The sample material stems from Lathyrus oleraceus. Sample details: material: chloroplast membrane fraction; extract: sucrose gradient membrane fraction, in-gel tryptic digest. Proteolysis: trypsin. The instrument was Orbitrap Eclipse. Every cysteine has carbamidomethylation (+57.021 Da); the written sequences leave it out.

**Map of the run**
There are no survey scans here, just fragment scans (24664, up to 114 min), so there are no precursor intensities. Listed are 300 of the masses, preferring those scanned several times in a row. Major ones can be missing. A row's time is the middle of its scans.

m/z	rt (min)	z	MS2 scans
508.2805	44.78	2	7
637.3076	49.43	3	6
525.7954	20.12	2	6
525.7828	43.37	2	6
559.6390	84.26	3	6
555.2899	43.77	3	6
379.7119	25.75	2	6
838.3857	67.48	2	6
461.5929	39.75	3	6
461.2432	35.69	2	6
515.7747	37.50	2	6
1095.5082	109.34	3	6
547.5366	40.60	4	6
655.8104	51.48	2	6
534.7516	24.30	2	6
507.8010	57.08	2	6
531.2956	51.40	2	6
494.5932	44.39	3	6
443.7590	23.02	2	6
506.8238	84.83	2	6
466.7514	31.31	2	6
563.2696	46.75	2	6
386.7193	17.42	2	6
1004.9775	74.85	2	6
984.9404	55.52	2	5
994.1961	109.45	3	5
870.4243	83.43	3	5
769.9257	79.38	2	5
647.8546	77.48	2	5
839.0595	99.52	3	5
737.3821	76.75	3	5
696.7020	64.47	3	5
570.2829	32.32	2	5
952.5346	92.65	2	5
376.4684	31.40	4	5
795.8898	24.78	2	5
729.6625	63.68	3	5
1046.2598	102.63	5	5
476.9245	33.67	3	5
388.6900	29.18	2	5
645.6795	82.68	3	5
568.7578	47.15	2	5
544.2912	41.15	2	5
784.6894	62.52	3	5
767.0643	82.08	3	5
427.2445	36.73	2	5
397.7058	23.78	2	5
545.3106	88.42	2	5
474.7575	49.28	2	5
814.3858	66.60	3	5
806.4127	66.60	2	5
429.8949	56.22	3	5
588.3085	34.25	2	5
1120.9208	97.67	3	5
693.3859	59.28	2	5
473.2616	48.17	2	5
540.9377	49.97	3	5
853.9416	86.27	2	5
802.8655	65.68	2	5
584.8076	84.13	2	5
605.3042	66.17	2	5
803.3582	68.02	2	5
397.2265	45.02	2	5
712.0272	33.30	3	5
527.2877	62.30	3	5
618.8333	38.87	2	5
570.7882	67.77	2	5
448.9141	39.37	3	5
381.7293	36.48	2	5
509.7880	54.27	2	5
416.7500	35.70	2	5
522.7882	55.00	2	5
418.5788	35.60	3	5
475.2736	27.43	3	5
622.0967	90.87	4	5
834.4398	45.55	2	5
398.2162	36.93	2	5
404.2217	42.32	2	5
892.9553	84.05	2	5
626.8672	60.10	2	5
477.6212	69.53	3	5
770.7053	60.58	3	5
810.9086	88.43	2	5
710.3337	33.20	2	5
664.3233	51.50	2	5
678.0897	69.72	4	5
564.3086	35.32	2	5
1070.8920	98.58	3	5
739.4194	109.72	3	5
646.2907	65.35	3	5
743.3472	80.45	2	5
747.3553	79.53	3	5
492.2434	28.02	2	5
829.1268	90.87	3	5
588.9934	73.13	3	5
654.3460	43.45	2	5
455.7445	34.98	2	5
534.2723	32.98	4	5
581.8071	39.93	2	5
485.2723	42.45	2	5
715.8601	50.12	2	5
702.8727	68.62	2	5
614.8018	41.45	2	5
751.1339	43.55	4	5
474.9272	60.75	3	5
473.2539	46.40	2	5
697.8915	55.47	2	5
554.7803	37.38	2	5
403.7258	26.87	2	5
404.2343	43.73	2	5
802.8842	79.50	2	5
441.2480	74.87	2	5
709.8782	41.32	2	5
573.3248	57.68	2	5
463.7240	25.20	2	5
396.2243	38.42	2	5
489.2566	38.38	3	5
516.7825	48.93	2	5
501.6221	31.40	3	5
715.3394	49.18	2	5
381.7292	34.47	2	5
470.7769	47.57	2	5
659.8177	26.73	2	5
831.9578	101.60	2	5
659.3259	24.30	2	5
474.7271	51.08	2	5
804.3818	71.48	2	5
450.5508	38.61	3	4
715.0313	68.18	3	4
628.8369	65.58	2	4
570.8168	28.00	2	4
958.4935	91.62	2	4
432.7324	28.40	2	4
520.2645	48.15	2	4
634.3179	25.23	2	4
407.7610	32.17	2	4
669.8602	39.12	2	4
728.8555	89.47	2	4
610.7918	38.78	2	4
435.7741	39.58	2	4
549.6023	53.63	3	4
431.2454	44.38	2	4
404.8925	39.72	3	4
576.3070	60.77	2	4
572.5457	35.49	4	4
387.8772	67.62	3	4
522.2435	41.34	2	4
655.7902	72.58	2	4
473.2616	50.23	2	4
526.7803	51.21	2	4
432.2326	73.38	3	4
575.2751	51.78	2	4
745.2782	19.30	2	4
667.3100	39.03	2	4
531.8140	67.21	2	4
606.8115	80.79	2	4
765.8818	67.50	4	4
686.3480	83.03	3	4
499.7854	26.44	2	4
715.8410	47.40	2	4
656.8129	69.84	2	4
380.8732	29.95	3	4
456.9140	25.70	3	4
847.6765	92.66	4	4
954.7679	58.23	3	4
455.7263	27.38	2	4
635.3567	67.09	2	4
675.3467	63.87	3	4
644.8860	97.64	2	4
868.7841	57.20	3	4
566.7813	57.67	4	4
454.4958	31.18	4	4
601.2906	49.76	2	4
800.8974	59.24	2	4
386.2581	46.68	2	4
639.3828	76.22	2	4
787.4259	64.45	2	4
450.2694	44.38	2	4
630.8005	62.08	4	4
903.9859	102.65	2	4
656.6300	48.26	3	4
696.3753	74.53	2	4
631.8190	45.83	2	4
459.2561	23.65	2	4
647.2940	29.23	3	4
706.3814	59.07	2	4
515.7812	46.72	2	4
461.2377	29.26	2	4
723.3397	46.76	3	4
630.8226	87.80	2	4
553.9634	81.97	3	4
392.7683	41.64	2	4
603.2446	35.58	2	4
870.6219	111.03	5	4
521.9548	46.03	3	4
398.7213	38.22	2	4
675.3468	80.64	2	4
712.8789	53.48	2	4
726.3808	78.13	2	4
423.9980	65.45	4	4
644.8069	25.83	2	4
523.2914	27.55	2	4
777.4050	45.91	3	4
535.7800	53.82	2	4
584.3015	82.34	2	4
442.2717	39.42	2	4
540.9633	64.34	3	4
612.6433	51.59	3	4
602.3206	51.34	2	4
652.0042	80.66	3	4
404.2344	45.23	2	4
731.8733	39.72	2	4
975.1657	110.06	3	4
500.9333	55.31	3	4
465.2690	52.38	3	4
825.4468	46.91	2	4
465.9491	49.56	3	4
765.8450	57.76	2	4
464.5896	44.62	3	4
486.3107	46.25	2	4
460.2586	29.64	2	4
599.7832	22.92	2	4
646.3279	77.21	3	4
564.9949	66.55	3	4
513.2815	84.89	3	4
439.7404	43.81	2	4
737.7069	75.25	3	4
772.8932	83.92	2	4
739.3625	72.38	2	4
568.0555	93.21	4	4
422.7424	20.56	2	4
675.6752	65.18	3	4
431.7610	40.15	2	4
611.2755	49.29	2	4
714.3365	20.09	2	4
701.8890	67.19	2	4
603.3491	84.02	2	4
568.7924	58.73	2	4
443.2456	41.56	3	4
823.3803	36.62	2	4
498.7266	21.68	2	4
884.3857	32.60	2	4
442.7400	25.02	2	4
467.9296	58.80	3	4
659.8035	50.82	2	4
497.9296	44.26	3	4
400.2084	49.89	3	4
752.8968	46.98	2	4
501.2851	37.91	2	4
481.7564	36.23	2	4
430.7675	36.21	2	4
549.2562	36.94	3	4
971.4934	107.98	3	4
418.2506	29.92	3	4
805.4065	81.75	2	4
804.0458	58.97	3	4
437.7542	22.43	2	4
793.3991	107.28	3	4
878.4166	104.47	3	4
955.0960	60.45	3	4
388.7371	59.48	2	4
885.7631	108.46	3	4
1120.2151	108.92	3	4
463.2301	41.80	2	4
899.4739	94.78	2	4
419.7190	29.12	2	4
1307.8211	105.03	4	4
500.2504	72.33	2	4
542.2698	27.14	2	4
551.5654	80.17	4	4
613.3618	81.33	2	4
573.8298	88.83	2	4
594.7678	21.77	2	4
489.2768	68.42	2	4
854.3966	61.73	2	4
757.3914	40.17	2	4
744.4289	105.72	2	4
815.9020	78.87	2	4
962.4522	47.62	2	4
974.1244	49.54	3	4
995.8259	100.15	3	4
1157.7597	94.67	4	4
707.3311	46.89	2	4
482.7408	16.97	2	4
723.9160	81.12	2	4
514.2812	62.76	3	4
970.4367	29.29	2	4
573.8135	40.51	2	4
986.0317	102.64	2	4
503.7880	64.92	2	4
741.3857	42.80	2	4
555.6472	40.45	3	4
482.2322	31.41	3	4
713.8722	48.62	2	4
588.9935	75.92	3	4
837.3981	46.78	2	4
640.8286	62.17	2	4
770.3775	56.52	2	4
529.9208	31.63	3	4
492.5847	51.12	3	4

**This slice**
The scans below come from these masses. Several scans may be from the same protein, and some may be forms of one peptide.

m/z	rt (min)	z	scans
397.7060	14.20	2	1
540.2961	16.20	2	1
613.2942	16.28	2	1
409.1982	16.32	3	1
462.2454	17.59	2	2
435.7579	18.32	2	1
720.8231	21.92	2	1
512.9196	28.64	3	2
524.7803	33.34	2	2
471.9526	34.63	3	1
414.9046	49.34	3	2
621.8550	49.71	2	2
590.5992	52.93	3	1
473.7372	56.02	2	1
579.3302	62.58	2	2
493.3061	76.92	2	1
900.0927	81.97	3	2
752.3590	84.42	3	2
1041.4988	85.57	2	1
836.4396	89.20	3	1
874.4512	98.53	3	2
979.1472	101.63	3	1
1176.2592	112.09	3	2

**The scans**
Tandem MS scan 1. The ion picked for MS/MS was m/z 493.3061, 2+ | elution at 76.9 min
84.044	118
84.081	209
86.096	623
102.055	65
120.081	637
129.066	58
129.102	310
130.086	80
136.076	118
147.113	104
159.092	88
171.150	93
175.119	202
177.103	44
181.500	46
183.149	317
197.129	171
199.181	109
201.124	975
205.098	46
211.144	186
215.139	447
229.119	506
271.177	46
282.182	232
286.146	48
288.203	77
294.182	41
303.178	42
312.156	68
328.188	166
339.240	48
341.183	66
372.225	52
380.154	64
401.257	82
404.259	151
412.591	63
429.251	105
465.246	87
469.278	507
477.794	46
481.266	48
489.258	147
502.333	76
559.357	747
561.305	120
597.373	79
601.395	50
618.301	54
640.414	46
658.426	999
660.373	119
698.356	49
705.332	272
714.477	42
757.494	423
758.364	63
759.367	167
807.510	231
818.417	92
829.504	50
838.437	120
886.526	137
Peak labels: y1 +R (175.119), y2 +I (288.203), y4 +TL (502.333), y5 +G (559.357), y6 +V (658.426), y7 +V (757.494), b2 +DL (229.119), b3 +V (328.188), y2-NH3 (271.177), y6-H2O (640.414), a2 (201.124), TL-H2O internal (197.129), TL internal (215.139), L/I immonium (86.096)
Peptide call: DLVVGTLIR (0.99)
From: Pentatricopeptide repeat-containing protein (KIW84_066295, A0A9D5A8F1)

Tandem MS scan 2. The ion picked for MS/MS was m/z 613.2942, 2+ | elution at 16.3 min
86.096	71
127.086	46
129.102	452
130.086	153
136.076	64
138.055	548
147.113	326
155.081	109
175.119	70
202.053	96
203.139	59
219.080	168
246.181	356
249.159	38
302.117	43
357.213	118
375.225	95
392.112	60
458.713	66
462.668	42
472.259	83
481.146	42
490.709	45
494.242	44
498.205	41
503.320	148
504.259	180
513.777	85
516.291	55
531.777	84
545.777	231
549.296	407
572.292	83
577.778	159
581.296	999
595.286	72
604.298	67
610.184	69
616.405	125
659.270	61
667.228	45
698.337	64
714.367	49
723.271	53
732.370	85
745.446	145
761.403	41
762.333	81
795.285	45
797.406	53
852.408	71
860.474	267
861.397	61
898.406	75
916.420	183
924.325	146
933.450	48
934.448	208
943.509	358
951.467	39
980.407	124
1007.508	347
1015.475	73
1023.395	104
Peak labels: y1 +K (147.113), y2 +V (246.181), y3 +E (375.225), y4 +K (503.320), y5 +L (616.405), y6 +E (745.446), y7 +D (860.474), y8 +M[Oxidation] (1007.508), y8²⁺ (504.259), y9²⁺ +M[Oxidation] (577.778), b2 +AM[Oxidation] (219.080), b4 +M[Oxidation]D (481.146), b5 +E (610.184), b6 +L (723.271), b8 +KE (980.407), b8²⁺ (490.709), y1-H2O (129.102), y1-NH3 (130.086), y3-H2O (357.213), y8-CH4SO (943.509), y8-CH4SO²⁺ (472.259), y9-CH4SO²⁺ (545.777), b2-CH4SO (155.081), b3-CH4SO (302.117), b6-CH4SO (659.270), b9-CH4SO (1015.475), precursor-CH4SO²⁺ (581.296), M[Oxidation]DE internal (392.112), L/I immonium (86.096)
Peptide call: AM[Oxidation]M[Oxidation]DELKEVK (0.99)
From: signal-recognition-particle GTPase (KIW84_031312, A0A9D4XQV9)

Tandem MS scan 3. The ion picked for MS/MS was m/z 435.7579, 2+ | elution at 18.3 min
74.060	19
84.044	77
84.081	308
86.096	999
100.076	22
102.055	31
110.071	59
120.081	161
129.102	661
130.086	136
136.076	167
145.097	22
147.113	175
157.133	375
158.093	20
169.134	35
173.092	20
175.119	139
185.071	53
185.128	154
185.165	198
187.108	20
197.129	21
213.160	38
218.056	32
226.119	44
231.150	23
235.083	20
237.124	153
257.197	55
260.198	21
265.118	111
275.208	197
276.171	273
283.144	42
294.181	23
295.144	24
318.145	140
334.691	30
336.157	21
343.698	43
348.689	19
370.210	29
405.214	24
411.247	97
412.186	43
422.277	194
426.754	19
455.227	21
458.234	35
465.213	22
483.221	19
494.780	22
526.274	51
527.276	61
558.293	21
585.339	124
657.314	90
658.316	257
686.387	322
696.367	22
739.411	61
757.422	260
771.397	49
Peak labels: y1 +K (147.113), y2 +K (275.208), y3 +F (422.277), y4 +Y (585.339), y5 +T (686.387), y5²⁺ (343.698), y6 +A (757.422), b2 +LA (185.128), y1-H2O (129.102), y1-NH3 (130.086), y2-H2O (257.197), y5-H2O²⁺ (334.691), y6-H2O (739.411), y6-H2O²⁺ (370.210), a2 (157.133), precursor-H2O²⁺ (426.754), AT-CO internal (145.097), AT internal (173.092), TY-CO internal (237.124), TY internal (265.118), FK internal (276.171), ATY-H2O internal (318.145), ATY internal (336.157), TYF internal (412.186), ATYF internal (483.221), T immonium (74.060), K-NH3 immonium (84.081), L/I immonium (86.096), F immonium (120.081), Y immonium (136.076)
Peptide call: LATYFKK (0.99)
From: signal-recognition-particle GTPase (KIW84_031312, A0A9D4XQV9)
Likely also present: VIMDVHR (2+), giving y1 (175.119), b2 (213.160), y3 (411.247), y4 (526.274), b5 (558.293), y5 (657.314)

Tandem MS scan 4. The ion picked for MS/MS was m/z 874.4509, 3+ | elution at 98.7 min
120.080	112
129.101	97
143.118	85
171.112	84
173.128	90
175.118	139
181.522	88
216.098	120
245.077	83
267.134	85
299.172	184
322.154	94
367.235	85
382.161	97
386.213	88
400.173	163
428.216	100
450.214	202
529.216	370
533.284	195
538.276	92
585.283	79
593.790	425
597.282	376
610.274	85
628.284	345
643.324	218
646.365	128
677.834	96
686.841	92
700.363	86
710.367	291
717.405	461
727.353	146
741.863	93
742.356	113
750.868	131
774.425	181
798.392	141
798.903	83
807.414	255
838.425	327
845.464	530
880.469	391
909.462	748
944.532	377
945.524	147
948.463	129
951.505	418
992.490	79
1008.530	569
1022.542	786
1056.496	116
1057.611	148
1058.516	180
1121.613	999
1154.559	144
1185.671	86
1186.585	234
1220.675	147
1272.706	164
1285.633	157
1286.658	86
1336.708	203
Peak labels: y1 +R (175.118), y2 +M[Oxidation] (322.154), y3 +Q (450.214), y4 +F (597.282), y5 +L (710.367), y6 +Q (838.425), y7 +A (909.462), y8 +V (1008.530), y9 +L (1121.613), y11 +SQ (1336.708), b2 +VA (171.112), b3 +Q (299.172), b4 +E (428.216), b7 +SGK (700.363), b10 +TEQ (1058.516), b11²⁺ +Q (593.790), b12 +V (1285.633), b12²⁺ (643.324), b13²⁺ +S (686.841), b14²⁺ +Q (750.868), b15²⁺ +L (807.414), y3-CH4SO (386.213), y4-CH4SO (533.284), y5-CH4SO (646.365), y6-CH4SO (774.425), y7-CH4SO (845.464), y8-CH4SO (944.532), y9-CH4SO (1057.611), y10-CH4SO (1185.671), y11-CH4SO (1272.706), b13-H2O²⁺ (677.834), b14-H2O²⁺ (741.863), b14-NH3²⁺ (742.356), b15-NH3²⁺ (798.903), a2 (143.118), SQ internal (216.098), F immonium (120.080)
Peptide call: VAQESGKTEQQVSQLVAQLFQM[Oxidation]R (0.99)
From: signal-recognition-particle GTPase (KIW84_031312, A0A9D4XQV9)

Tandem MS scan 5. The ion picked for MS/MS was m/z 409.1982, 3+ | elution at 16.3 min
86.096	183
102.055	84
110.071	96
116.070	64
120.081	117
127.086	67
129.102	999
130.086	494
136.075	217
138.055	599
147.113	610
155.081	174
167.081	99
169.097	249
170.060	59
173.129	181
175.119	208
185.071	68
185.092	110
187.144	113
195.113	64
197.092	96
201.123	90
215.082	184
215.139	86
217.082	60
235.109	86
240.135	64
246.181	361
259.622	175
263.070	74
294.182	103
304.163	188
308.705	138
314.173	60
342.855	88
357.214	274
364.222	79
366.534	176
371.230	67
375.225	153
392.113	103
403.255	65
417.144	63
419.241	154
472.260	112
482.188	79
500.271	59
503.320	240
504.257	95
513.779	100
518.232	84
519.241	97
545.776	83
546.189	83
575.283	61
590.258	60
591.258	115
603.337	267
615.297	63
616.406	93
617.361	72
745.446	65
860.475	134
Same neutral mass as scan 2, in a different charge state and at about the same time. The peaks in common include scan 2's y1, y2, y3, y4, y5, y6, y7 and y8²⁺.
Peak labels: y1 +K (147.113), y2 +V (246.181), y3 +E (375.225), y4 +K (503.320), y5 +L (616.406), y5²⁺ (308.705), y6 +E (745.446), y7 +D (860.475), y8²⁺ +M[Oxidation] (504.257), y1-H2O (129.102), y1-NH3 (130.086), y3-H2O (357.214), y6-H2O²⁺ (364.222), y8-CH4SO²⁺ (472.260), b2-CH4SO (155.081), b4-CH4SO (417.144), b5-CH4SO (546.189), ELK internal (371.230), M[Oxidation]DE internal (392.113), ELKE internal (500.271), L/I immonium (86.096), E immonium (102.055)
Peptide call: AM[Oxidation]M[Oxidation]DELKEVK (0.99)
From: signal-recognition-particle GTPase (KIW84_031312, A0A9D4XQV9)

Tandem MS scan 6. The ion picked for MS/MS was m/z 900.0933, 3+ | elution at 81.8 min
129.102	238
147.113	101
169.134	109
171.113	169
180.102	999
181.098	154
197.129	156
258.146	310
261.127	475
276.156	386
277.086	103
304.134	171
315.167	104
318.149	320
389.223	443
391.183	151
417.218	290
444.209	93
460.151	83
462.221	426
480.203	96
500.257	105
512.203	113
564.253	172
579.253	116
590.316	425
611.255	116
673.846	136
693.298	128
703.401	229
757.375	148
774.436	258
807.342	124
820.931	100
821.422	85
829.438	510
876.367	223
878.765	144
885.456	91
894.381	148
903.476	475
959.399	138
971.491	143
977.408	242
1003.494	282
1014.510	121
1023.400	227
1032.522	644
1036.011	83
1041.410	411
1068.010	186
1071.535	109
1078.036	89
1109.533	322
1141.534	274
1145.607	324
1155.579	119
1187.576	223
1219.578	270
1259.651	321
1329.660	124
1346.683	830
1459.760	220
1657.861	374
Peak labels: y1 +K (147.113), y2 +E (276.156), y3 +D (391.183), y4 +A (462.221), y5 +K (590.316), y6 +L (703.401), y7 +A (774.436), y8 +E (903.476), y9 +E (1032.522), y10 +L (1145.607), y11 +N (1259.651), y12 +S (1346.683), y12²⁺ (673.846), y13 +L (1459.760), y15 +PT (1657.861), y15²⁺ (829.438), y19²⁺ (1003.494), y20²⁺ +E (1068.010), b5 (564.253), b6 +E (693.298), b8 +GG (807.342), b10 +SM[Oxidation] (1041.410), y1-H2O (129.102), y2-H2O (258.146), y4-H2O (444.209), y9-H2O (1014.510), y12-NH3 (1329.660), y15-NH3²⁺ (820.931), y19-CH4SO²⁺ (971.491), y20-CH4SO²⁺ (1036.011), b9-H2O (876.367), b10-CH4SO (977.408), b10-H2O (1023.400), precursor-CH4SO³⁺ (878.765), LSN internal (315.167)
Peptide call: LMGVM[Dioxidation]EGGSM[Oxidation]PTLSNLEEALKADEK (0.70) or LM[Dioxidation]GVMEGGSM[Oxidation]PTLSNLEEALKADEK (0.20)
The fragments leave the site open.
From: signal-recognition-particle GTPase (KIW84_031312, A0A9D4XQV9)

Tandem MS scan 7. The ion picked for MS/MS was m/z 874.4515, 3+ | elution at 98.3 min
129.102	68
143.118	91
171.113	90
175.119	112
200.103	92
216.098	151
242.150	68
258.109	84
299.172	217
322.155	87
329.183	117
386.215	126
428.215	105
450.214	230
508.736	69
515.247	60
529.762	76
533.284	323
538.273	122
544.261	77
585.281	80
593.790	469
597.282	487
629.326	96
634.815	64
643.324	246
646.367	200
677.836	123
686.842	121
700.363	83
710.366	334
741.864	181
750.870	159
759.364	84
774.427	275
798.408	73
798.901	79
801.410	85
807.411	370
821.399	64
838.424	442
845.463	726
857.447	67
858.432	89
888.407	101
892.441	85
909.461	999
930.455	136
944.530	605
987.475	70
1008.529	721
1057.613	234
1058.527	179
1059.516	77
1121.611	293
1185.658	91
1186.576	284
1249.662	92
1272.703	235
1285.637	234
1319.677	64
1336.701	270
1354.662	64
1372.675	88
The same precursor as scan 4 and at about the same time. Recurring here: scan 4's y3, y4, y5, y6, y7, y8, y9 and y11.
Peak labels: y1 +R (175.119), y2 +M[Oxidation] (322.155), y3 +Q (450.214), y4 +F (597.282), y5 +L (710.366), y6 +Q (838.424), y7 +A (909.461), y8 +V (1008.529), y9 +L (1121.611), y10 +Q (1249.662), y11 +S (1336.701), b2 +VA (171.113), b3 +Q (299.172), b4 +E (428.215), b5 +S (515.247), b7 +GK (700.363), b8 +T (801.410), b9 +E (930.455), b10²⁺ +Q (529.762), b11 +Q (1186.576), b11²⁺ (593.790), b12 +V (1285.637), b12²⁺ (643.324), b13 +S (1372.675), b13²⁺ (686.842), b14²⁺ +Q (750.870), b15²⁺ +L (807.411), y3-CH4SO (386.215), y4-CH4SO (533.284), y5-CH4SO (646.367), y6-CH4SO (774.427), y6-NH3 (821.399), y7-CH4SO (845.463), y7-NH3 (892.441), y8-CH4SO (944.530), y9-CH4SO (1057.613), y11-CH4SO (1272.703), y11-NH3 (1319.677), b11-NH3²⁺ (585.281), b12-NH3²⁺ (634.815), b13-H2O (1354.662), b13-H2O²⁺ (677.836), b14-H2O²⁺ (741.864), b15-H2O²⁺ (798.408), b15-NH3²⁺ (798.901), a2 (143.118), AQ internal (200.103), SQ internal (216.098), QL internal (242.150), QE internal (258.109), SQL internal (329.183)
Peptide call: VAQESGKTEQQVSQLVAQLFQM[Oxidation]R (0.99)
From: signal-recognition-particle GTPase (KIW84_031312, A0A9D4XQV9)

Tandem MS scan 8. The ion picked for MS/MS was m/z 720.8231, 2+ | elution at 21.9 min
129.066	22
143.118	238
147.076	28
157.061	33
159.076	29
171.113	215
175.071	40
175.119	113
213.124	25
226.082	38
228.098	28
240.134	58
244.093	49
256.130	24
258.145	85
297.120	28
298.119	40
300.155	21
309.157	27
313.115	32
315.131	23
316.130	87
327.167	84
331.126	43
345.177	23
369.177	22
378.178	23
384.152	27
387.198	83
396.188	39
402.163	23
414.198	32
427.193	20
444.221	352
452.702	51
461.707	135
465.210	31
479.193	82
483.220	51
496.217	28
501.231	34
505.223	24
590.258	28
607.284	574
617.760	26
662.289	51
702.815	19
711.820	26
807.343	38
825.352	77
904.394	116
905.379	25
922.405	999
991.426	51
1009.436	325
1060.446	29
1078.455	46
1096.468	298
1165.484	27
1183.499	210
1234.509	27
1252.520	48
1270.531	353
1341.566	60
Peak labels: y1 +R (175.119), y3 +PD (387.198), y4 +G (444.221), y5 +Y (607.284), y6 +W[Dioxidation] (825.352), y7 +P (922.405), y7²⁺ (461.707), y8 +S (1009.436), y8²⁺ (505.223), y9 +S (1096.468), y10 +S (1183.499), y11 +S (1270.531), y12 +A (1341.566), b2 +VA (171.113), b3 +S (258.145), b4 +S (345.177), y4-NH3 (427.193), y5-NH3 (590.258), y6-H2O (807.343), y7-H2O (904.394), y7-NH3 (905.379), y7-H2O²⁺ (452.702), y8-H2O (991.426), y8-H2O²⁺ (496.217), y9-H2O (1078.455), y10-H2O (1165.484), y11-H2O (1252.520), y12-H2O²⁺ (662.289), b3-H2O (240.134), b4-H2O (327.167), b5-H2O (414.198), b6-H2O (501.231), a2 (143.118), precursor-H2O²⁺ (711.820), SS-CO internal (147.076), SS-H2O internal (157.061), AS internal (159.076), SS internal (175.071), PW[Dioxidation] internal (316.130), PW[Dioxidation]Y internal (479.193)
Peptide call: VASSSSPW[Dioxidation]YGPDR (0.90)
From: a variant or close relative of Chlorophyll a-b binding protein AB80, chloroplastic (AB80, P07371)

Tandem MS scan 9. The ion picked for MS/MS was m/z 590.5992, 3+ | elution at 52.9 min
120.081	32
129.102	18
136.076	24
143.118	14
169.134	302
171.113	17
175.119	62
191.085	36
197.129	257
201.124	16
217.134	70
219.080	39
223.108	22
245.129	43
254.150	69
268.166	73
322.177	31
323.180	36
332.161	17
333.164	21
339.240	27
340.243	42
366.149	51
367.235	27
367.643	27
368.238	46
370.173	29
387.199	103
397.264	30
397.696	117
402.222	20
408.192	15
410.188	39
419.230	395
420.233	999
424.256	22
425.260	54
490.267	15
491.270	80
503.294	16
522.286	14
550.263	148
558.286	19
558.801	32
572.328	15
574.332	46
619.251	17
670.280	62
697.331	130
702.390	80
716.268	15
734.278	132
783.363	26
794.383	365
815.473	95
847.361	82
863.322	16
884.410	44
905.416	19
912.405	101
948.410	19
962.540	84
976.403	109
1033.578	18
Peak labels: y1 +R (175.119), y3 +PD (387.199), y4 +Y (550.263), y5 +F (697.331), y6 +P (794.383), y6²⁺ (397.696), b5 (619.251), b6 +D (734.278), b6²⁺ (367.643), b7 +L (847.361), b8 +E (976.403), y3-NH3 (370.173), y7-H2O (905.416), y12-H2O²⁺ (783.363), b6-CH4SO (670.280), b6-H2O (716.268), b8-CH4SO (912.405), a8 (948.410), PFY internal (408.192), F immonium (120.081), Y immonium (136.076)
Peptide call: GERM[Oxidation]EDLEPFYPDR (0.99)
From: signal-recognition-particle GTPase (KIW84_031312, A0A9D4XQV9)
Likely also present: M[Oxidation]AFLQANITR (2+), giving b2 (219.080), b3 (366.149), y4 (503.294), y5 (574.332), y6 (702.390), y7 (815.473), y8 (962.540), y9 (1033.578)

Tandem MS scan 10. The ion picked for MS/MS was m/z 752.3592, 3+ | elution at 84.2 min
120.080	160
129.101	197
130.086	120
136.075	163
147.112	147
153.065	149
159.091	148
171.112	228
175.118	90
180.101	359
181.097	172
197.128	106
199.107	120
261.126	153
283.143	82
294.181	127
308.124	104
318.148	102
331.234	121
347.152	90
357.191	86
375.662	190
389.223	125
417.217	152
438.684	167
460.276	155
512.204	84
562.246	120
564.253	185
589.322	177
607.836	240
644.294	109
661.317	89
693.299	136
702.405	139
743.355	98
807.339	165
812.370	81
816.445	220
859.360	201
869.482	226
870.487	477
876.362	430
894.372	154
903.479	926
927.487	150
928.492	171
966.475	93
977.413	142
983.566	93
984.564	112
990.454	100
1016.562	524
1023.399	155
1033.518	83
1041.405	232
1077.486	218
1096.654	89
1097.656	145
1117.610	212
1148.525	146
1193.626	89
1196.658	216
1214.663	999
Peak labels: y1 +K (147.112), y3 +AL (331.234), y4 +E (460.276), y5 +E (589.322), y6 +L (702.405), y7 +N (816.445), y8 +S (903.479), y9 +L (1016.562), y10 +T (1117.610), y11 +P (1214.663), y11²⁺ (607.836), b5 (564.253), b6 +E (693.299), b8 +GG (807.339), b9 +S (894.372), b10 +M[Oxidation] (1041.405), y1-H2O (129.101), y1-NH3 (130.086), y11-H2O (1196.658), b9-H2O (876.362), b10-CH4SO (977.413), b10-H2O (1023.399), PT-CO internal (171.112), PT-H2O internal (181.097), PT internal (199.107)
Peptide call: LMGVM[Dioxidation]EGGSM[Oxidation]PTLSNLEEALK (0.60) or LM[Dioxidation]GVMEGGSM[Oxidation]PTLSNLEEALK (0.25)
The fragments leave the site open.
From: signal-recognition-particle GTPase (KIW84_031312, A0A9D4XQV9)

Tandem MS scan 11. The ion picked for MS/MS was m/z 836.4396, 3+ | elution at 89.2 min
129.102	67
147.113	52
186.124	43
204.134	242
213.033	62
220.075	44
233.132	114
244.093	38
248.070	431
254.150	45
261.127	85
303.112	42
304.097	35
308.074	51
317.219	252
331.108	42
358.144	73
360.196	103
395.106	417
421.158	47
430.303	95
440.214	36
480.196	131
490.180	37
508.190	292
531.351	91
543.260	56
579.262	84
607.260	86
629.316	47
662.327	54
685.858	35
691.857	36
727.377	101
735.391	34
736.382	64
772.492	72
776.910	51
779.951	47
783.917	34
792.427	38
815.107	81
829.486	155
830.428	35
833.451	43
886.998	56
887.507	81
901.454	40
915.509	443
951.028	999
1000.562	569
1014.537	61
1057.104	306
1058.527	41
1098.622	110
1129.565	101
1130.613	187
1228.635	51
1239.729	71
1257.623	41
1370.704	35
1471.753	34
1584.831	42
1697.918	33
Peak labels: y1 +K (147.113), y2 +G (204.134), y3 +L (317.219), y4 +I (430.303), y5 +T (531.351), y7 +QL (772.492), y12 (1239.729), y14²⁺ +YR (779.951), y15²⁺ +V (829.486), y16²⁺ +D (886.998), y17²⁺ +G (915.509), y18²⁺ +A (951.028), y19²⁺ +V (1000.562), y20²⁺ +L (1057.104), y21²⁺ +M[Oxidation] (1130.613), b2 +SC (248.070), b3 +M[Oxidation] (395.106), b4 +L (508.190), b5 +V (607.260), y1-H2O (129.102), y2-H2O (186.124), y21-CH4SO²⁺ (1098.622), b3-CH4SO (331.108), b4-H2O (490.180), b5-CH4SO (543.260), a2 (220.075), a4 (480.196), a5 (579.262), precursor-CH4SO³⁺ (815.107), precursor-H2O³⁺ (830.428), M[Oxidation]L-CO internal (233.132), DQ internal (244.093), M[Oxidation]L internal (261.127), CM[Oxidation] internal (308.074), M[Oxidation]LV internal (360.196), CM[Oxidation]L internal (421.158), y16²⁺ iso1 (887.507)
Peptide call: SCM[Oxidation]LVAGDVYRPAAIDQLTILGK (0.99)
From: signal-recognition-particle GTPase (KIW84_031312, A0A9D4XQV9)

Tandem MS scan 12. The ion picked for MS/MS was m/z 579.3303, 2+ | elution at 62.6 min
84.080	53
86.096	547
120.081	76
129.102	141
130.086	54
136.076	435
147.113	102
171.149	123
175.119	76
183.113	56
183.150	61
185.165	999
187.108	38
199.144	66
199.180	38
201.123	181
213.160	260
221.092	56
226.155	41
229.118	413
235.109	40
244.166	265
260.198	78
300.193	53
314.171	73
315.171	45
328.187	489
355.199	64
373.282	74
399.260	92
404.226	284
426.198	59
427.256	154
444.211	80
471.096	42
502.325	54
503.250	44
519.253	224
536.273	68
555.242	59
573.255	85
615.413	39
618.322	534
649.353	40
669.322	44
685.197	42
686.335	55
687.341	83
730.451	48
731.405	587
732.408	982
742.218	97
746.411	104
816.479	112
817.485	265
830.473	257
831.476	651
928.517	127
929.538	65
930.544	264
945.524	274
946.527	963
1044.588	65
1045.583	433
Peak labels: y1 +R (175.119), y4 +TAG (404.226), y5 +D (519.253), y6 +V (618.322), y7 +I (731.405), y8 +V (830.473), y9 +V (929.538), b2 +ID (229.118), b3 +V (328.187), b4 +V (427.256), a2 (201.123), a3 (300.193), a4 (399.260), DVV internal (314.171), L/I immonium (86.096)
Peptide call: IDVVIVDTAGR (0.99)
From: signal-recognition-particle GTPase (KIW84_031312, A0A9D4XQV9)

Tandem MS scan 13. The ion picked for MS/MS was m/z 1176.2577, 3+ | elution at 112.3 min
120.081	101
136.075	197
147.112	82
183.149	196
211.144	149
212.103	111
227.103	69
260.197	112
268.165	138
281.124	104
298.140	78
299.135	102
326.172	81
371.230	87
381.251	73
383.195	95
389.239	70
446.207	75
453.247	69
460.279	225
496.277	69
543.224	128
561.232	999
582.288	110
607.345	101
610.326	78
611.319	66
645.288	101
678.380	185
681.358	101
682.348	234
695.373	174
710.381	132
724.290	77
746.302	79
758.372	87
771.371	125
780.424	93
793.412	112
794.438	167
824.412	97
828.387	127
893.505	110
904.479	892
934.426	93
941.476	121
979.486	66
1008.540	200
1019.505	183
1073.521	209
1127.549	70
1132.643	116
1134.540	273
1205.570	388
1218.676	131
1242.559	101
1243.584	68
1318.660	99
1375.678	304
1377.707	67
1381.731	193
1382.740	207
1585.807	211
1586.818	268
Peak labels: y1 +K (147.112), y2 +L (260.197), y3 +E (389.239), y4 +A (460.279), y5 +F (607.345), y6 +A (678.380), y8 +PE (904.479), y9 +D (1019.505), y10 +D (1134.540), y11 +A (1205.570), y12 +L (1318.660), y13 +G (1375.678), y15 +PL (1585.807), y15²⁺ (793.412), y21²⁺ (1073.521), b8 (695.373), b9 +V (794.438), b10 +V (893.505), b11 +D (1008.540), b13 +PL (1218.676), b14 +Y (1381.731), y3-H2O (371.230), PL-CO internal (183.149), PL internal (211.144), GGP internal (212.103), PE internal (227.103), GPL internal (268.165), PEA internal (298.140), PGGS internal (299.135), DPL internal (326.172), PLGL internal (381.251), DPLG internal (383.195), PGGSF internal (446.207), PLGEV internal (496.277), PGGSFD internal (561.232), PEAFAE internal (645.288), F immonium (120.081), Y immonium (136.075), b14 iso1 (1382.740), y15 iso1 (1586.818)
Peptide call: IAGGPLGEVVDPLYPGGSFDPLGLADDPEAFAELK (0.99)
From: Chlorophyll a-b binding protein AB80, chloroplastic (AB80, P07371) (or a close relative)

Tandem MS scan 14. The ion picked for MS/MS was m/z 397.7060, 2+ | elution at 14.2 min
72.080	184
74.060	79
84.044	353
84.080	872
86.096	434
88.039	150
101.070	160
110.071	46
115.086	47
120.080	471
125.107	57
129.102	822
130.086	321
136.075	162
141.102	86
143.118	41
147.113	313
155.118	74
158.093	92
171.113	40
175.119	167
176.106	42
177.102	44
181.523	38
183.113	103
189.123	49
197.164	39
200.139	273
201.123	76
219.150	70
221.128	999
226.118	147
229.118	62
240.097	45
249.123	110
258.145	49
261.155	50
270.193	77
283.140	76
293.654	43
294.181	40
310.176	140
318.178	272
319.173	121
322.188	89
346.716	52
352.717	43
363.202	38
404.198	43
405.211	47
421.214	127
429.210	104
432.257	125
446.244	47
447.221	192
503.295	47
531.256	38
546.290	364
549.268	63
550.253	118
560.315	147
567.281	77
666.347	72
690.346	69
Peak labels: y1 +K (147.113), y2 +N (261.155), y3 +G (318.178), y4 +E (447.221), y5 +V (546.290), b2 +TF (249.123), y1-H2O (129.102), y1-NH3 (130.086), y4-H2O (429.210), a1 (74.060), a2 (221.128), V immonium (72.080), E-H2O immonium (84.044), K-NH3 immonium (84.080), F immonium (120.080)
Peptide call: TFVEGNK (0.99)
From: Pentatricopeptide repeat-containing protein (KIW84_066295, A0A9D5A8F1)
Likely also present: KQM[Oxidation]QVGALSGR (3+), giving y1 (175.119), y3 (319.173), b3 (404.198), y4 (432.257), y5 (503.295), y6 (560.315)

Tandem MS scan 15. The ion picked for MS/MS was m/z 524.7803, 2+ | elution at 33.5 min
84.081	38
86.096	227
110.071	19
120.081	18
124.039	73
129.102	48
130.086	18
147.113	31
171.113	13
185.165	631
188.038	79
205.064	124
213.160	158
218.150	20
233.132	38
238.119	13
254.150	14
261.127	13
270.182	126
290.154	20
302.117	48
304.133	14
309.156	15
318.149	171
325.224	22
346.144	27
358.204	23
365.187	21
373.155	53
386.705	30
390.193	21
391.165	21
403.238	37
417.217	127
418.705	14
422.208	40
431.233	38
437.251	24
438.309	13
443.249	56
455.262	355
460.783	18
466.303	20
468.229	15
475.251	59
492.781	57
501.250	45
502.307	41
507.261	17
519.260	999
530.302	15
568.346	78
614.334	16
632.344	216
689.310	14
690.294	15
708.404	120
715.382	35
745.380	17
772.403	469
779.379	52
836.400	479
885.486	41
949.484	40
Peak labels: y1 +K (147.113), y2 +A (218.150), y3 +M[Oxidation] (365.187), y4 +G (422.208), y5 +P (519.260), y6 +I (632.344), y7 +M[Oxidation] (779.379), y7²⁺ (390.193), y8 +G (836.400), y8²⁺ (418.705), y9 +L (949.484), y9²⁺ (475.251), b2 +VL (213.160), b3 +G (270.182), b4 +M[Oxidation] (417.217), b5 +I (530.302), y1-H2O (129.102), y1-NH3 (130.086), y5-CH4SO (455.262), y6-CH4SO (568.346), y7-CH4SO (715.382), y8-CH4SO (772.403), y8-CH4SO²⁺ (386.705), y9-CH4SO (885.486), y9-CH4SO²⁺ (443.249), b5-CH4SO (466.303), a2 (185.165), a5 (502.307), precursor-CH4SO²⁺ (492.781), LG internal (171.113), GM[Oxidation] internal (205.064), M[Oxidation]I-CO internal (233.132), M[Oxidation]I internal (261.127), PGM[Oxidation] internal (302.117), LGM[Oxidation] internal (318.149), PGM[Oxidation]A internal (373.155), LGM[Oxidation]I internal (431.233), K-NH3 immonium (84.081), L/I immonium (86.096)
Peptide call: VLGM[Oxidation]IPGM[Oxidation]AK (0.99)
From: signal-recognition-particle GTPase (KIW84_031312, A0A9D4XQV9)

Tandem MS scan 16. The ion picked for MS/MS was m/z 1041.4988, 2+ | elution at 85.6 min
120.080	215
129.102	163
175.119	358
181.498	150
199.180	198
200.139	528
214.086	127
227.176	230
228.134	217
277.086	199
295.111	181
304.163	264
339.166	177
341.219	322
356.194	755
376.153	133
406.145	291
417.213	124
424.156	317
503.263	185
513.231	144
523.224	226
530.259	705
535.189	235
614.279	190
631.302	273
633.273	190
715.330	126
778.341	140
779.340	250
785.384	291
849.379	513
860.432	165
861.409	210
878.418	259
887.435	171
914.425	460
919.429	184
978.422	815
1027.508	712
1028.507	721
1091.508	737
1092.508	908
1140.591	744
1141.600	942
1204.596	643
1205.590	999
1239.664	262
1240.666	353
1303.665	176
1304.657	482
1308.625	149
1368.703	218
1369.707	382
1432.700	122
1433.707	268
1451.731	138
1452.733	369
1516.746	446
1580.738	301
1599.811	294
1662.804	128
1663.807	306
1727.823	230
Peak labels: y1 +R (175.119), y2 +E (304.163), y4 +PE (530.259), y5 +T (631.302), y6 +M[Oxidation] (778.341), y7 +A (849.379), y8 +E (978.422), y9 +I (1091.508), y10 +I (1204.596), y11 +V (1303.665), y12 +E (1432.700), b2 +NL (228.134), b3 +Q (356.194), b4 +F (503.263), b6 +M[Oxidation]E (779.340), b7 +V (878.418), b11 (1304.657), y4-NH3 (513.231), y5-NH3 (614.279), y7-CH4SO (785.384), y8-CH4SO (914.425), y9-CH4SO (1027.508), y10-CH4SO (1140.591), y11-CH4SO (1239.664), y12-CH4SO (1368.703), y14-CH4SO (1662.804), y15-NH3²⁺ (919.429), b3-NH3 (339.166), b5-NH3 (633.273), b11-CH4SO (1240.666), a2 (200.139), II-CO internal (199.180), II internal (227.176), M[Oxidation]E internal (277.086), FM[Oxidation] internal (295.111), M[Oxidation]EV internal (376.153), FM[Oxidation]E-H2O internal (406.145), FM[Oxidation]E internal (424.156), FM[Oxidation]EV internal (523.224), F immonium (120.080), y9-CH4SO iso1 (1028.507), y9 iso1 (1092.508), y10-CH4SO iso1 (1141.600)
Peptide call: NLQFM[Oxidation]EVIIEAM[Oxidation]TPEER (0.99)
From: signal-recognition-particle GTPase (KIW84_031312, A0A9D4XQV9)

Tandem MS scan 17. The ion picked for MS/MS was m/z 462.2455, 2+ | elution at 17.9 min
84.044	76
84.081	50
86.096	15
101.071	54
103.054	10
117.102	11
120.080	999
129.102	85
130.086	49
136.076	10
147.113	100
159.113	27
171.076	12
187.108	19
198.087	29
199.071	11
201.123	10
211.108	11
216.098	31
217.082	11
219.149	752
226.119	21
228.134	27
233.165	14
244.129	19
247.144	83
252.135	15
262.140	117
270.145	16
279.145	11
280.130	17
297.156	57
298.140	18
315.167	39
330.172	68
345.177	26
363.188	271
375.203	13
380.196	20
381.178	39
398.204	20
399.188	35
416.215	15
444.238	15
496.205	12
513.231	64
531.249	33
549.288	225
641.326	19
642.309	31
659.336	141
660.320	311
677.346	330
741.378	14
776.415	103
Peak labels: y1 +K (147.113), y2 +D (262.140), y3 +T (363.188), y5 +SV (549.288), y6 +Q (677.346), y7 +V (776.415), b2 +FV (247.144), b3 +Q (375.203), y1-H2O (129.102), y1-NH3 (130.086), y2-H2O (244.129), y3-H2O (345.177), y6-H2O (659.336), y6-NH3 (660.320), y6-H2O²⁺ (330.172), y7-NH3²⁺ (380.196), a2 (219.149), SV-CO internal (159.113), SV internal (187.108), QS-H2O internal (198.087), TD-H2O internal (199.071), VT internal (201.123), QS internal (216.098), TD internal (217.082), VQ internal (228.134), VQS-H2O internal (297.156), VQS internal (315.167), QSVT internal (416.215), Q-NH3 immonium (84.044), K-NH3 immonium (84.081), Q immonium (101.071), F immonium (120.080)
Peptide call: FVQSVTDK (0.99)
From: signal-recognition-particle GTPase (KIW84_031312, A0A9D4XQV9)

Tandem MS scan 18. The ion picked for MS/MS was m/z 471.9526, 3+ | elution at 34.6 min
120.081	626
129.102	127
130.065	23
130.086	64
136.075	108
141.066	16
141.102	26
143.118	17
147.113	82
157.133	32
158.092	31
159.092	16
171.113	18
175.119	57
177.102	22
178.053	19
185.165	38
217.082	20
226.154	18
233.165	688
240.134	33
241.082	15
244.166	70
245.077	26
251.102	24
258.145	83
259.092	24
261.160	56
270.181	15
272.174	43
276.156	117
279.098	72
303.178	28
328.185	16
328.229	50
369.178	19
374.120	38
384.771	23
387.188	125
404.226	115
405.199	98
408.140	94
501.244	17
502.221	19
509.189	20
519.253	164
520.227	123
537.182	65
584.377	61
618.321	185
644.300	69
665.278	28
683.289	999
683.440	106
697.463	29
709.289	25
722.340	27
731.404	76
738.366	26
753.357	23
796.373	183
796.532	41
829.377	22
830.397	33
Compared with scan 12, the neutral mass is about 256.19 Da heavier. Recurring here: scan 12's y1, y4, y5, y6 and y7. Moved by the same mass: scan 12's b3 to 584.377 (b5 here), b4 to 683.440 (b6 here).
Peak labels: y1 +R (175.119), y3 +AG (303.178), y4 +T (404.226), y5 +D (519.253), y6 +V (618.321), y7 +I (731.404), b2²⁺ +KK (129.102), b5 +IDV (584.377), b6 +V (683.440), b7 +I (796.532), y1-NH3 (158.092), y5-H2O (501.244), y5-NH3 (502.221)
Peptide call: KKIDVVIVDTAGR (0.99)
From: signal-recognition-particle GTPase (KIW84_031312, A0A9D4XQV9)
Likely also present: FIYDEEK (2+), giving y1 (147.113), b2 (261.160), y2 (276.156), y3 (405.199), y4 (520.227), y5 (683.289), y6 (796.373)

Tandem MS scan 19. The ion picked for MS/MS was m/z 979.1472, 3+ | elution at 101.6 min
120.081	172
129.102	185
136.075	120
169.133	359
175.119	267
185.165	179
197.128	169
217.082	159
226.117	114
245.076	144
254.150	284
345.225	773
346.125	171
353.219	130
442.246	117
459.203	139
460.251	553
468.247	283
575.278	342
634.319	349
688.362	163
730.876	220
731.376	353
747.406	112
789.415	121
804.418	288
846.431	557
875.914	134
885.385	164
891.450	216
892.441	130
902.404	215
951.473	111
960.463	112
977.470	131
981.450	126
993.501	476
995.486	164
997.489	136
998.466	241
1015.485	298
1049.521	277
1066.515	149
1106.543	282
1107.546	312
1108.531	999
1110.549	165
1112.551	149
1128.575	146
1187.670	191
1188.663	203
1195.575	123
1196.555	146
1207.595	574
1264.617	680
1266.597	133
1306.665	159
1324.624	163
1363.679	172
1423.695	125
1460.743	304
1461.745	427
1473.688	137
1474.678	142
Peak labels: none
Peptide call: no peptide assigned

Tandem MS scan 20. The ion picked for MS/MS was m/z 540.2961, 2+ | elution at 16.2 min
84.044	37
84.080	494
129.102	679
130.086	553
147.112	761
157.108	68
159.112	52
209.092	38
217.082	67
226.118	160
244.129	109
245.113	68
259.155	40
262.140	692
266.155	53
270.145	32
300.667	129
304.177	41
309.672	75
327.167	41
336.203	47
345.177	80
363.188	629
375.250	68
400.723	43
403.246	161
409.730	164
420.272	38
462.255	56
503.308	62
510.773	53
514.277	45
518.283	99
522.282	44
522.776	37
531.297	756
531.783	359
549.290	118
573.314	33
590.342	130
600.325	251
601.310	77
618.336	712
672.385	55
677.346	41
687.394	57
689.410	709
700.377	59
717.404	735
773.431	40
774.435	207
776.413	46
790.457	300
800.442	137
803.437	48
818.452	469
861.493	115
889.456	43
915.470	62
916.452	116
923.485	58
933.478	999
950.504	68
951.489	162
Relative to scan 17, this peptide measures about 156.10 Da heavier. The peaks in common include that scan's y1, y2, y3, y5, y6 and y7. Shifted by that mass: scan 17's b2 to 403.246 (b3 here).
Peak labels: y1 +K (147.112), y2 +D (262.140), y3 +T (363.188), y4 +V (462.255), y5 +S (549.290), y6 +Q (677.346), y7 +V (776.413), y8 +F (923.485), b2 +RF (304.177), b3 +V (403.246), b4²⁺ +Q (266.155), b5 +S (618.336), b5²⁺ (309.672), b6 +V (717.404), b7 +T (818.452), b7²⁺ (409.730), b8 +D (933.478), y1-H2O (129.102), y1-NH3 (130.086), y2-H2O (244.129), y2-NH3 (245.113), y3-H2O (345.177), b4-NH3 (514.277), b5-H2O (600.325), b5-NH3 (601.310), b5-H2O²⁺ (300.667), b6-NH3 (700.377), b7-H2O (800.442), b7-H2O²⁺ (400.723), b8-H2O (915.470), b8-NH3 (916.452), a3 (375.250), a5 (590.342), a6 (689.410), a7 (790.457), precursor-NH3²⁺ (531.783), TD internal (217.082), Q-NH3 immonium (84.044), K-NH3 immonium (84.080)
Peptide call: RFVQSVTDK (0.99)
From: signal-recognition-particle GTPase (KIW84_031312, A0A9D4XQV9)

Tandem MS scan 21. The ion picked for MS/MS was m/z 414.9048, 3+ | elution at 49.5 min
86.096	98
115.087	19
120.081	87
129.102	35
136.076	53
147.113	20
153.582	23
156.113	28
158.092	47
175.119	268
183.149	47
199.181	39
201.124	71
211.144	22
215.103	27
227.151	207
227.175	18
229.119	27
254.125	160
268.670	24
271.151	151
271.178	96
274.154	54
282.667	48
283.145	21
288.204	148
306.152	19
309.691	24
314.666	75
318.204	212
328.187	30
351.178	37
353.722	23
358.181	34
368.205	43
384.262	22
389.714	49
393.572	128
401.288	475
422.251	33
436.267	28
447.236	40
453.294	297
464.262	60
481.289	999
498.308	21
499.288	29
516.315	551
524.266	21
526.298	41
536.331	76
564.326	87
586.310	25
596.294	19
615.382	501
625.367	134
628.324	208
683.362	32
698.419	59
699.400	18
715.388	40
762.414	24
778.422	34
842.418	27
Peak labels: y1 +R (175.119), y2 +L (288.204), y3 +I (401.288), y4 +D (516.315), y5 +V (615.382), y6 +M[Oxidation] (762.414), b2 +NR (271.151), b3 +P (368.205), b4 +L (481.289), b5 +M[Oxidation] (628.324), b5²⁺ (314.666), b7 +VD (842.418), y1-NH3 (158.092), y2-NH3 (271.178), y3-NH3 (384.262), y4-H2O (498.308), y4-NH3 (499.288), y6-CH4SO (698.419), b2-NH3 (254.125), b3-NH3 (351.178), b4-NH3 (464.262), b5-CH4SO (564.326), b5-NH3²⁺ (306.152), b7-CH4SO (778.422), a4 (453.294), precursor-CH4SO³⁺ (393.572), PL-CO internal (183.149), IL-CO internal (199.181), DI-CO internal (201.124), PL internal (211.144), VD internal (215.103), IL internal (227.175), DI internal (229.119), VDI internal (328.187), PLM[Oxidation] internal (358.181), L/I immonium (86.096)
Peptide call: NRPLM[Oxidation]VDILR (0.99)
From: Protein kinase domain-containing protein (KIW84_060781, A0A9D4W3U7)

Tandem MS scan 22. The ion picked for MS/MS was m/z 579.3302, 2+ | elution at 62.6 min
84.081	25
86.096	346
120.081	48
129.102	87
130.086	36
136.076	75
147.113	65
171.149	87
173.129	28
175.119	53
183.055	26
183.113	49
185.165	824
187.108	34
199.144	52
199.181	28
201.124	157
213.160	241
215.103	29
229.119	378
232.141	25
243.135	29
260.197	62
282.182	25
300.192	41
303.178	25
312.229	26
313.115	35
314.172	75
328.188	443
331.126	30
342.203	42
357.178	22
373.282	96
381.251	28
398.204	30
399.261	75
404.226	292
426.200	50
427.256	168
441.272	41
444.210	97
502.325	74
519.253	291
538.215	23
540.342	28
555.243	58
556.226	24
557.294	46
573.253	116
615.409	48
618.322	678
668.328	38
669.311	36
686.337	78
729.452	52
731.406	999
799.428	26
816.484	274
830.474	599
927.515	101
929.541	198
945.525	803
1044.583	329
Same precursor as scan 12 and at about the same time. The peaks in common include scan 12's b4, y1, y4, y5, y6, y7, y8 and y9.
Peak labels: y1 +R (175.119), y2 +G (232.141), y3 +A (303.178), y4 +T (404.226), y5 +D (519.253), y6 +V (618.322), y7 +I (731.406), y8 +V (830.474), y9 +V (929.541), b2 +ID (229.119), b3 +V (328.188), b4 +V (427.256), b5 +I (540.342), a2 (201.124), a3 (300.192), a4 (399.261), VV-CO internal (171.149), VI-CO internal (185.165), DV-CO internal (187.108), VV internal (199.144), VI internal (213.160), DV internal (215.103), VVI internal (312.229), DVV internal (314.172), L/I immonium (86.096)
Peptide call: IDVVIVDTAGR (0.99)
From: signal-recognition-particle GTPase (KIW84_031312, A0A9D4XQV9)

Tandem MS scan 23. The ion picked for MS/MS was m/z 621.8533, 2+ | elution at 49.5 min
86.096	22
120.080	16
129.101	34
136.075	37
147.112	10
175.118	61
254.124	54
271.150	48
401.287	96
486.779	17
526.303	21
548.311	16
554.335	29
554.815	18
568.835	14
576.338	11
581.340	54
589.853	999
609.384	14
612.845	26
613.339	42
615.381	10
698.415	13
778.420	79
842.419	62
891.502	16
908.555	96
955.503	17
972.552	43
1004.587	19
Same neutral mass as scan 21, at another charge and at about the same time. Recurring here: that scan's b2, b7, y1, y3 and y5.
Peak labels: y1 +R (175.118), y3 +IL (401.287), y5 +VD (615.381), y8 +PLM[Oxidation] (972.552), y8²⁺ (486.779), b2 +NR (271.150), b7 (842.419), b8 +I (955.503), y6-CH4SO (698.415), y8-CH4SO (908.555), b2-NH3 (254.124), b7-CH4SO (778.420), b8-CH4SO (891.502), b9-CH4SO (1004.587), precursor-CH4SO²⁺ (589.853), precursor-H2O²⁺ (612.845), precursor-NH3²⁺ (613.339), L/I immonium (86.096)
Peptide call: NRPLM[Oxidation]VDILR (0.99)
From: Protein kinase domain-containing protein (KIW84_060781, A0A9D4W3U7)

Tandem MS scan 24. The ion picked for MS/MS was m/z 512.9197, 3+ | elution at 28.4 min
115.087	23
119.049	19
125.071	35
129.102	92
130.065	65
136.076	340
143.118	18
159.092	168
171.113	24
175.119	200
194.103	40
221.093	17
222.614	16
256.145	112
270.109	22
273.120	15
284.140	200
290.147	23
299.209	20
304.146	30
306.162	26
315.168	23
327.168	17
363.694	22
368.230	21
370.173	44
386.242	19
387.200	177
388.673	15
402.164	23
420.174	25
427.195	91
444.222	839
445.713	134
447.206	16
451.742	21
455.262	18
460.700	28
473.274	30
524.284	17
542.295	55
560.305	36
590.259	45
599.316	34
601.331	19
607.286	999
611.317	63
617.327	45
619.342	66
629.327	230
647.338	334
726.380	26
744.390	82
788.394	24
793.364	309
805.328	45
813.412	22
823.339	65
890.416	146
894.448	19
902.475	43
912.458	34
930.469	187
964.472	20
Compared with scan 8, this peptide measures about 96.11 Da heavier. The peaks in common include that scan's y1, y3, y4 and y5.
Peak labels: y1 +R (175.119), y2 +D (290.147), y3 +P (387.200), y3²⁺ (194.103), y4 +G (444.222), y4²⁺ (222.614), y5 +Y (607.286), y5²⁺ (304.146), y6 +W (793.364), y7 +P (890.416), y7²⁺ (445.713), b3 +KVA (299.209), b4 +S (386.242), b5 +S (473.274), b6 +S (560.305), b7 +S (647.338), b8 +P (744.390), b9 +W (930.469), y2-NH3 (273.120), y3-NH3 (370.173), y4-NH3 (427.195), y5-NH3 (590.259), y6-NH3²⁺ (388.673), b4-H2O (368.230), b5-H2O (455.262), b6-H2O (542.295), b7-H2O (629.327), b7-H2O²⁺ (315.168), b8-H2O (726.380), b8-H2O²⁺ (363.694), b9-H2O (912.458), a7 (619.342), a9 (902.475), VA-CO internal (143.118), VA internal (171.113), YG internal (221.093), PW-CO internal (256.145), GPD internal (270.109), PW internal (284.140), PWY internal (447.206), Y immonium (136.076), W immonium (159.092)
Peptide call: KVASSSSPWYGPDR (0.99)
From: a variant or close relative of Chlorophyll a-b binding protein AB80, chloroplastic (AB80, P07371)

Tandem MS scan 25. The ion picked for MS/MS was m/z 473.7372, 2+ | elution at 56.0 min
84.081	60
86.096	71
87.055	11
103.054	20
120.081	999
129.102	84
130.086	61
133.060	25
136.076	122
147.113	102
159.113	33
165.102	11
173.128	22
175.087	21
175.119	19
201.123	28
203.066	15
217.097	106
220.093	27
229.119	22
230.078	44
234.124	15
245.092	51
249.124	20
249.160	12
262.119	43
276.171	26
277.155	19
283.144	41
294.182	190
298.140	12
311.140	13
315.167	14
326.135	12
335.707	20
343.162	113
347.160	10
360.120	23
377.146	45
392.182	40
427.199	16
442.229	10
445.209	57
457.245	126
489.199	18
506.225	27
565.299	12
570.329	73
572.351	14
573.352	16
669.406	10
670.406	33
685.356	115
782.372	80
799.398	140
Peak labels: y1 +K (147.113), y2 +F (294.182), y3 +Y (457.245), y4 +L (570.329), y5 +D (685.356), y6 +N (799.398), b2 +FN (262.119), b3 +D (377.146), y1-H2O (129.102), y1-NH3 (130.086), y2-H2O (276.171), y2-NH3 (277.155), y6-NH3 (782.372), b2-NH3 (245.092), b3-NH3 (360.120), a2 (234.124), DL-CO internal (201.123), DL internal (229.119), ND internal (230.078), YF-CO internal (283.144), YF internal (311.140), NDL internal (343.162), DLY internal (392.182), NDLY internal (506.225), K-NH3 immonium (84.081), L/I immonium (86.096), N immonium (87.055), F immonium (120.081), Y immonium (136.076)
Peptide call: FNDLYFK (0.99)
From: Protein kinase domain-containing protein (KIW84_060781, A0A9D4W3U7)

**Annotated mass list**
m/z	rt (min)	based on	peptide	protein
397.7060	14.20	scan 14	TFVEGNK	Pentatricopeptide repeat-containing protein (A0A9D5A8F1)
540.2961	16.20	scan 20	RFVQSVTDK	signal-recognition-particle GTPase (A0A9D4XQV9)
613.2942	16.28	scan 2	AM[Oxidation]M[Oxidation]DELKEVK	signal-recognition-particle GTPase (A0A9D4XQV9)
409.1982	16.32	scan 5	AM[Oxidation]M[Oxidation]DELKEVK	signal-recognition-particle GTPase (A0A9D4XQV9)
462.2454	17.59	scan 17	FVQSVTDK	signal-recognition-particle GTPase (A0A9D4XQV9)
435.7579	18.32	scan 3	LATYFKK	signal-recognition-particle GTPase (A0A9D4XQV9)
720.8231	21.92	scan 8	VASSSSPW[Dioxidation]YGPDR	a variant or close relative of AB80
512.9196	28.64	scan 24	KVASSSSPWYGPDR	a variant or close relative of AB80
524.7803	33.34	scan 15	VLGM[Oxidation]IPGM[Oxidation]AK	signal-recognition-particle GTPase (A0A9D4XQV9)
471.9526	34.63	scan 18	KKIDVVIVDTAGR	signal-recognition-particle GTPase (A0A9D4XQV9)
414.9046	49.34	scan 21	NRPLM[Oxidation]VDILR	Protein kinase domain-containing protein (A0A9D4W3U7)
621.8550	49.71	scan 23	NRPLM[Oxidation]VDILR	Protein kinase domain-containing protein (A0A9D4W3U7)
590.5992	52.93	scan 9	GERM[Oxidation]EDLEPFYPDR	signal-recognition-particle GTPase (A0A9D4XQV9)
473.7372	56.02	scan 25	FNDLYFK	Protein kinase domain-containing protein (A0A9D4W3U7)
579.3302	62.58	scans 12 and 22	IDVVIVDTAGR	signal-recognition-particle GTPase (A0A9D4XQV9)
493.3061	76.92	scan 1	DLVVGTLIR	Pentatricopeptide repeat-containing protein (A0A9D5A8F1)
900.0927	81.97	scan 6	LMGVM[Dioxidation]EGGSM[Oxidation]PTLSNLEEALKADEK (site uncertain)	signal-recognition-particle GTPase (A0A9D4XQV9)
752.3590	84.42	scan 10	LMGVM[Dioxidation]EGGSM[Oxidation]PTLSNLEEALK (site uncertain)	signal-recognition-particle GTPase (A0A9D4XQV9)
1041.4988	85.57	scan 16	NLQFM[Oxidation]EVIIEAM[Oxidation]TPEER	signal-recognition-particle GTPase (A0A9D4XQV9)
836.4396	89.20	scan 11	SCM[Oxidation]LVAGDVYRPAAIDQLTILGK	signal-recognition-particle GTPase (A0A9D4XQV9)
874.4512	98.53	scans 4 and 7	VAQESGKTEQQVSQLVAQLFQM[Oxidation]R	signal-recognition-particle GTPase (A0A9D4XQV9)
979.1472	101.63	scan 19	not assigned	-
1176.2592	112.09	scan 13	IAGGPLGEVVDPLYPGGSFDPLGLADDPEAFAELK	AB80 (or a close relative)

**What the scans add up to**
- Scans 1 and 14: 2 peptides of Pentatricopeptide repeat-containing protein (KIW84_066295, A0A9D5A8F1). These scans cover residues 140-148 and 254-260 of its 583 residues.
- Scans 2, 3, 4, 5, 6, 7, 9, 10, 11, 12, 15, 16, 17, 18, 20 and 22: 13 peptides of signal-recognition-particle GTPase (KIW84_031312, A0A9D4XQV9). These scans cover residues 121-129, 191-197, 201-223, 252-264, 270-279, 346-359, 419-428, 440-456, 472-494 and 500-524 of its 561 residues.
- Scans 8, 13 and 24: 3 peptides of Chlorophyll a-b binding protein AB80, chloroplastic (AB80, P07371) or of its close relatives.
- Scans 21, 23 and 25: 2 peptides of Protein kinase domain-containing protein (KIW84_060781, A0A9D4W3U7). These scans cover residues 97-103 and 298-307 of its 631 residues.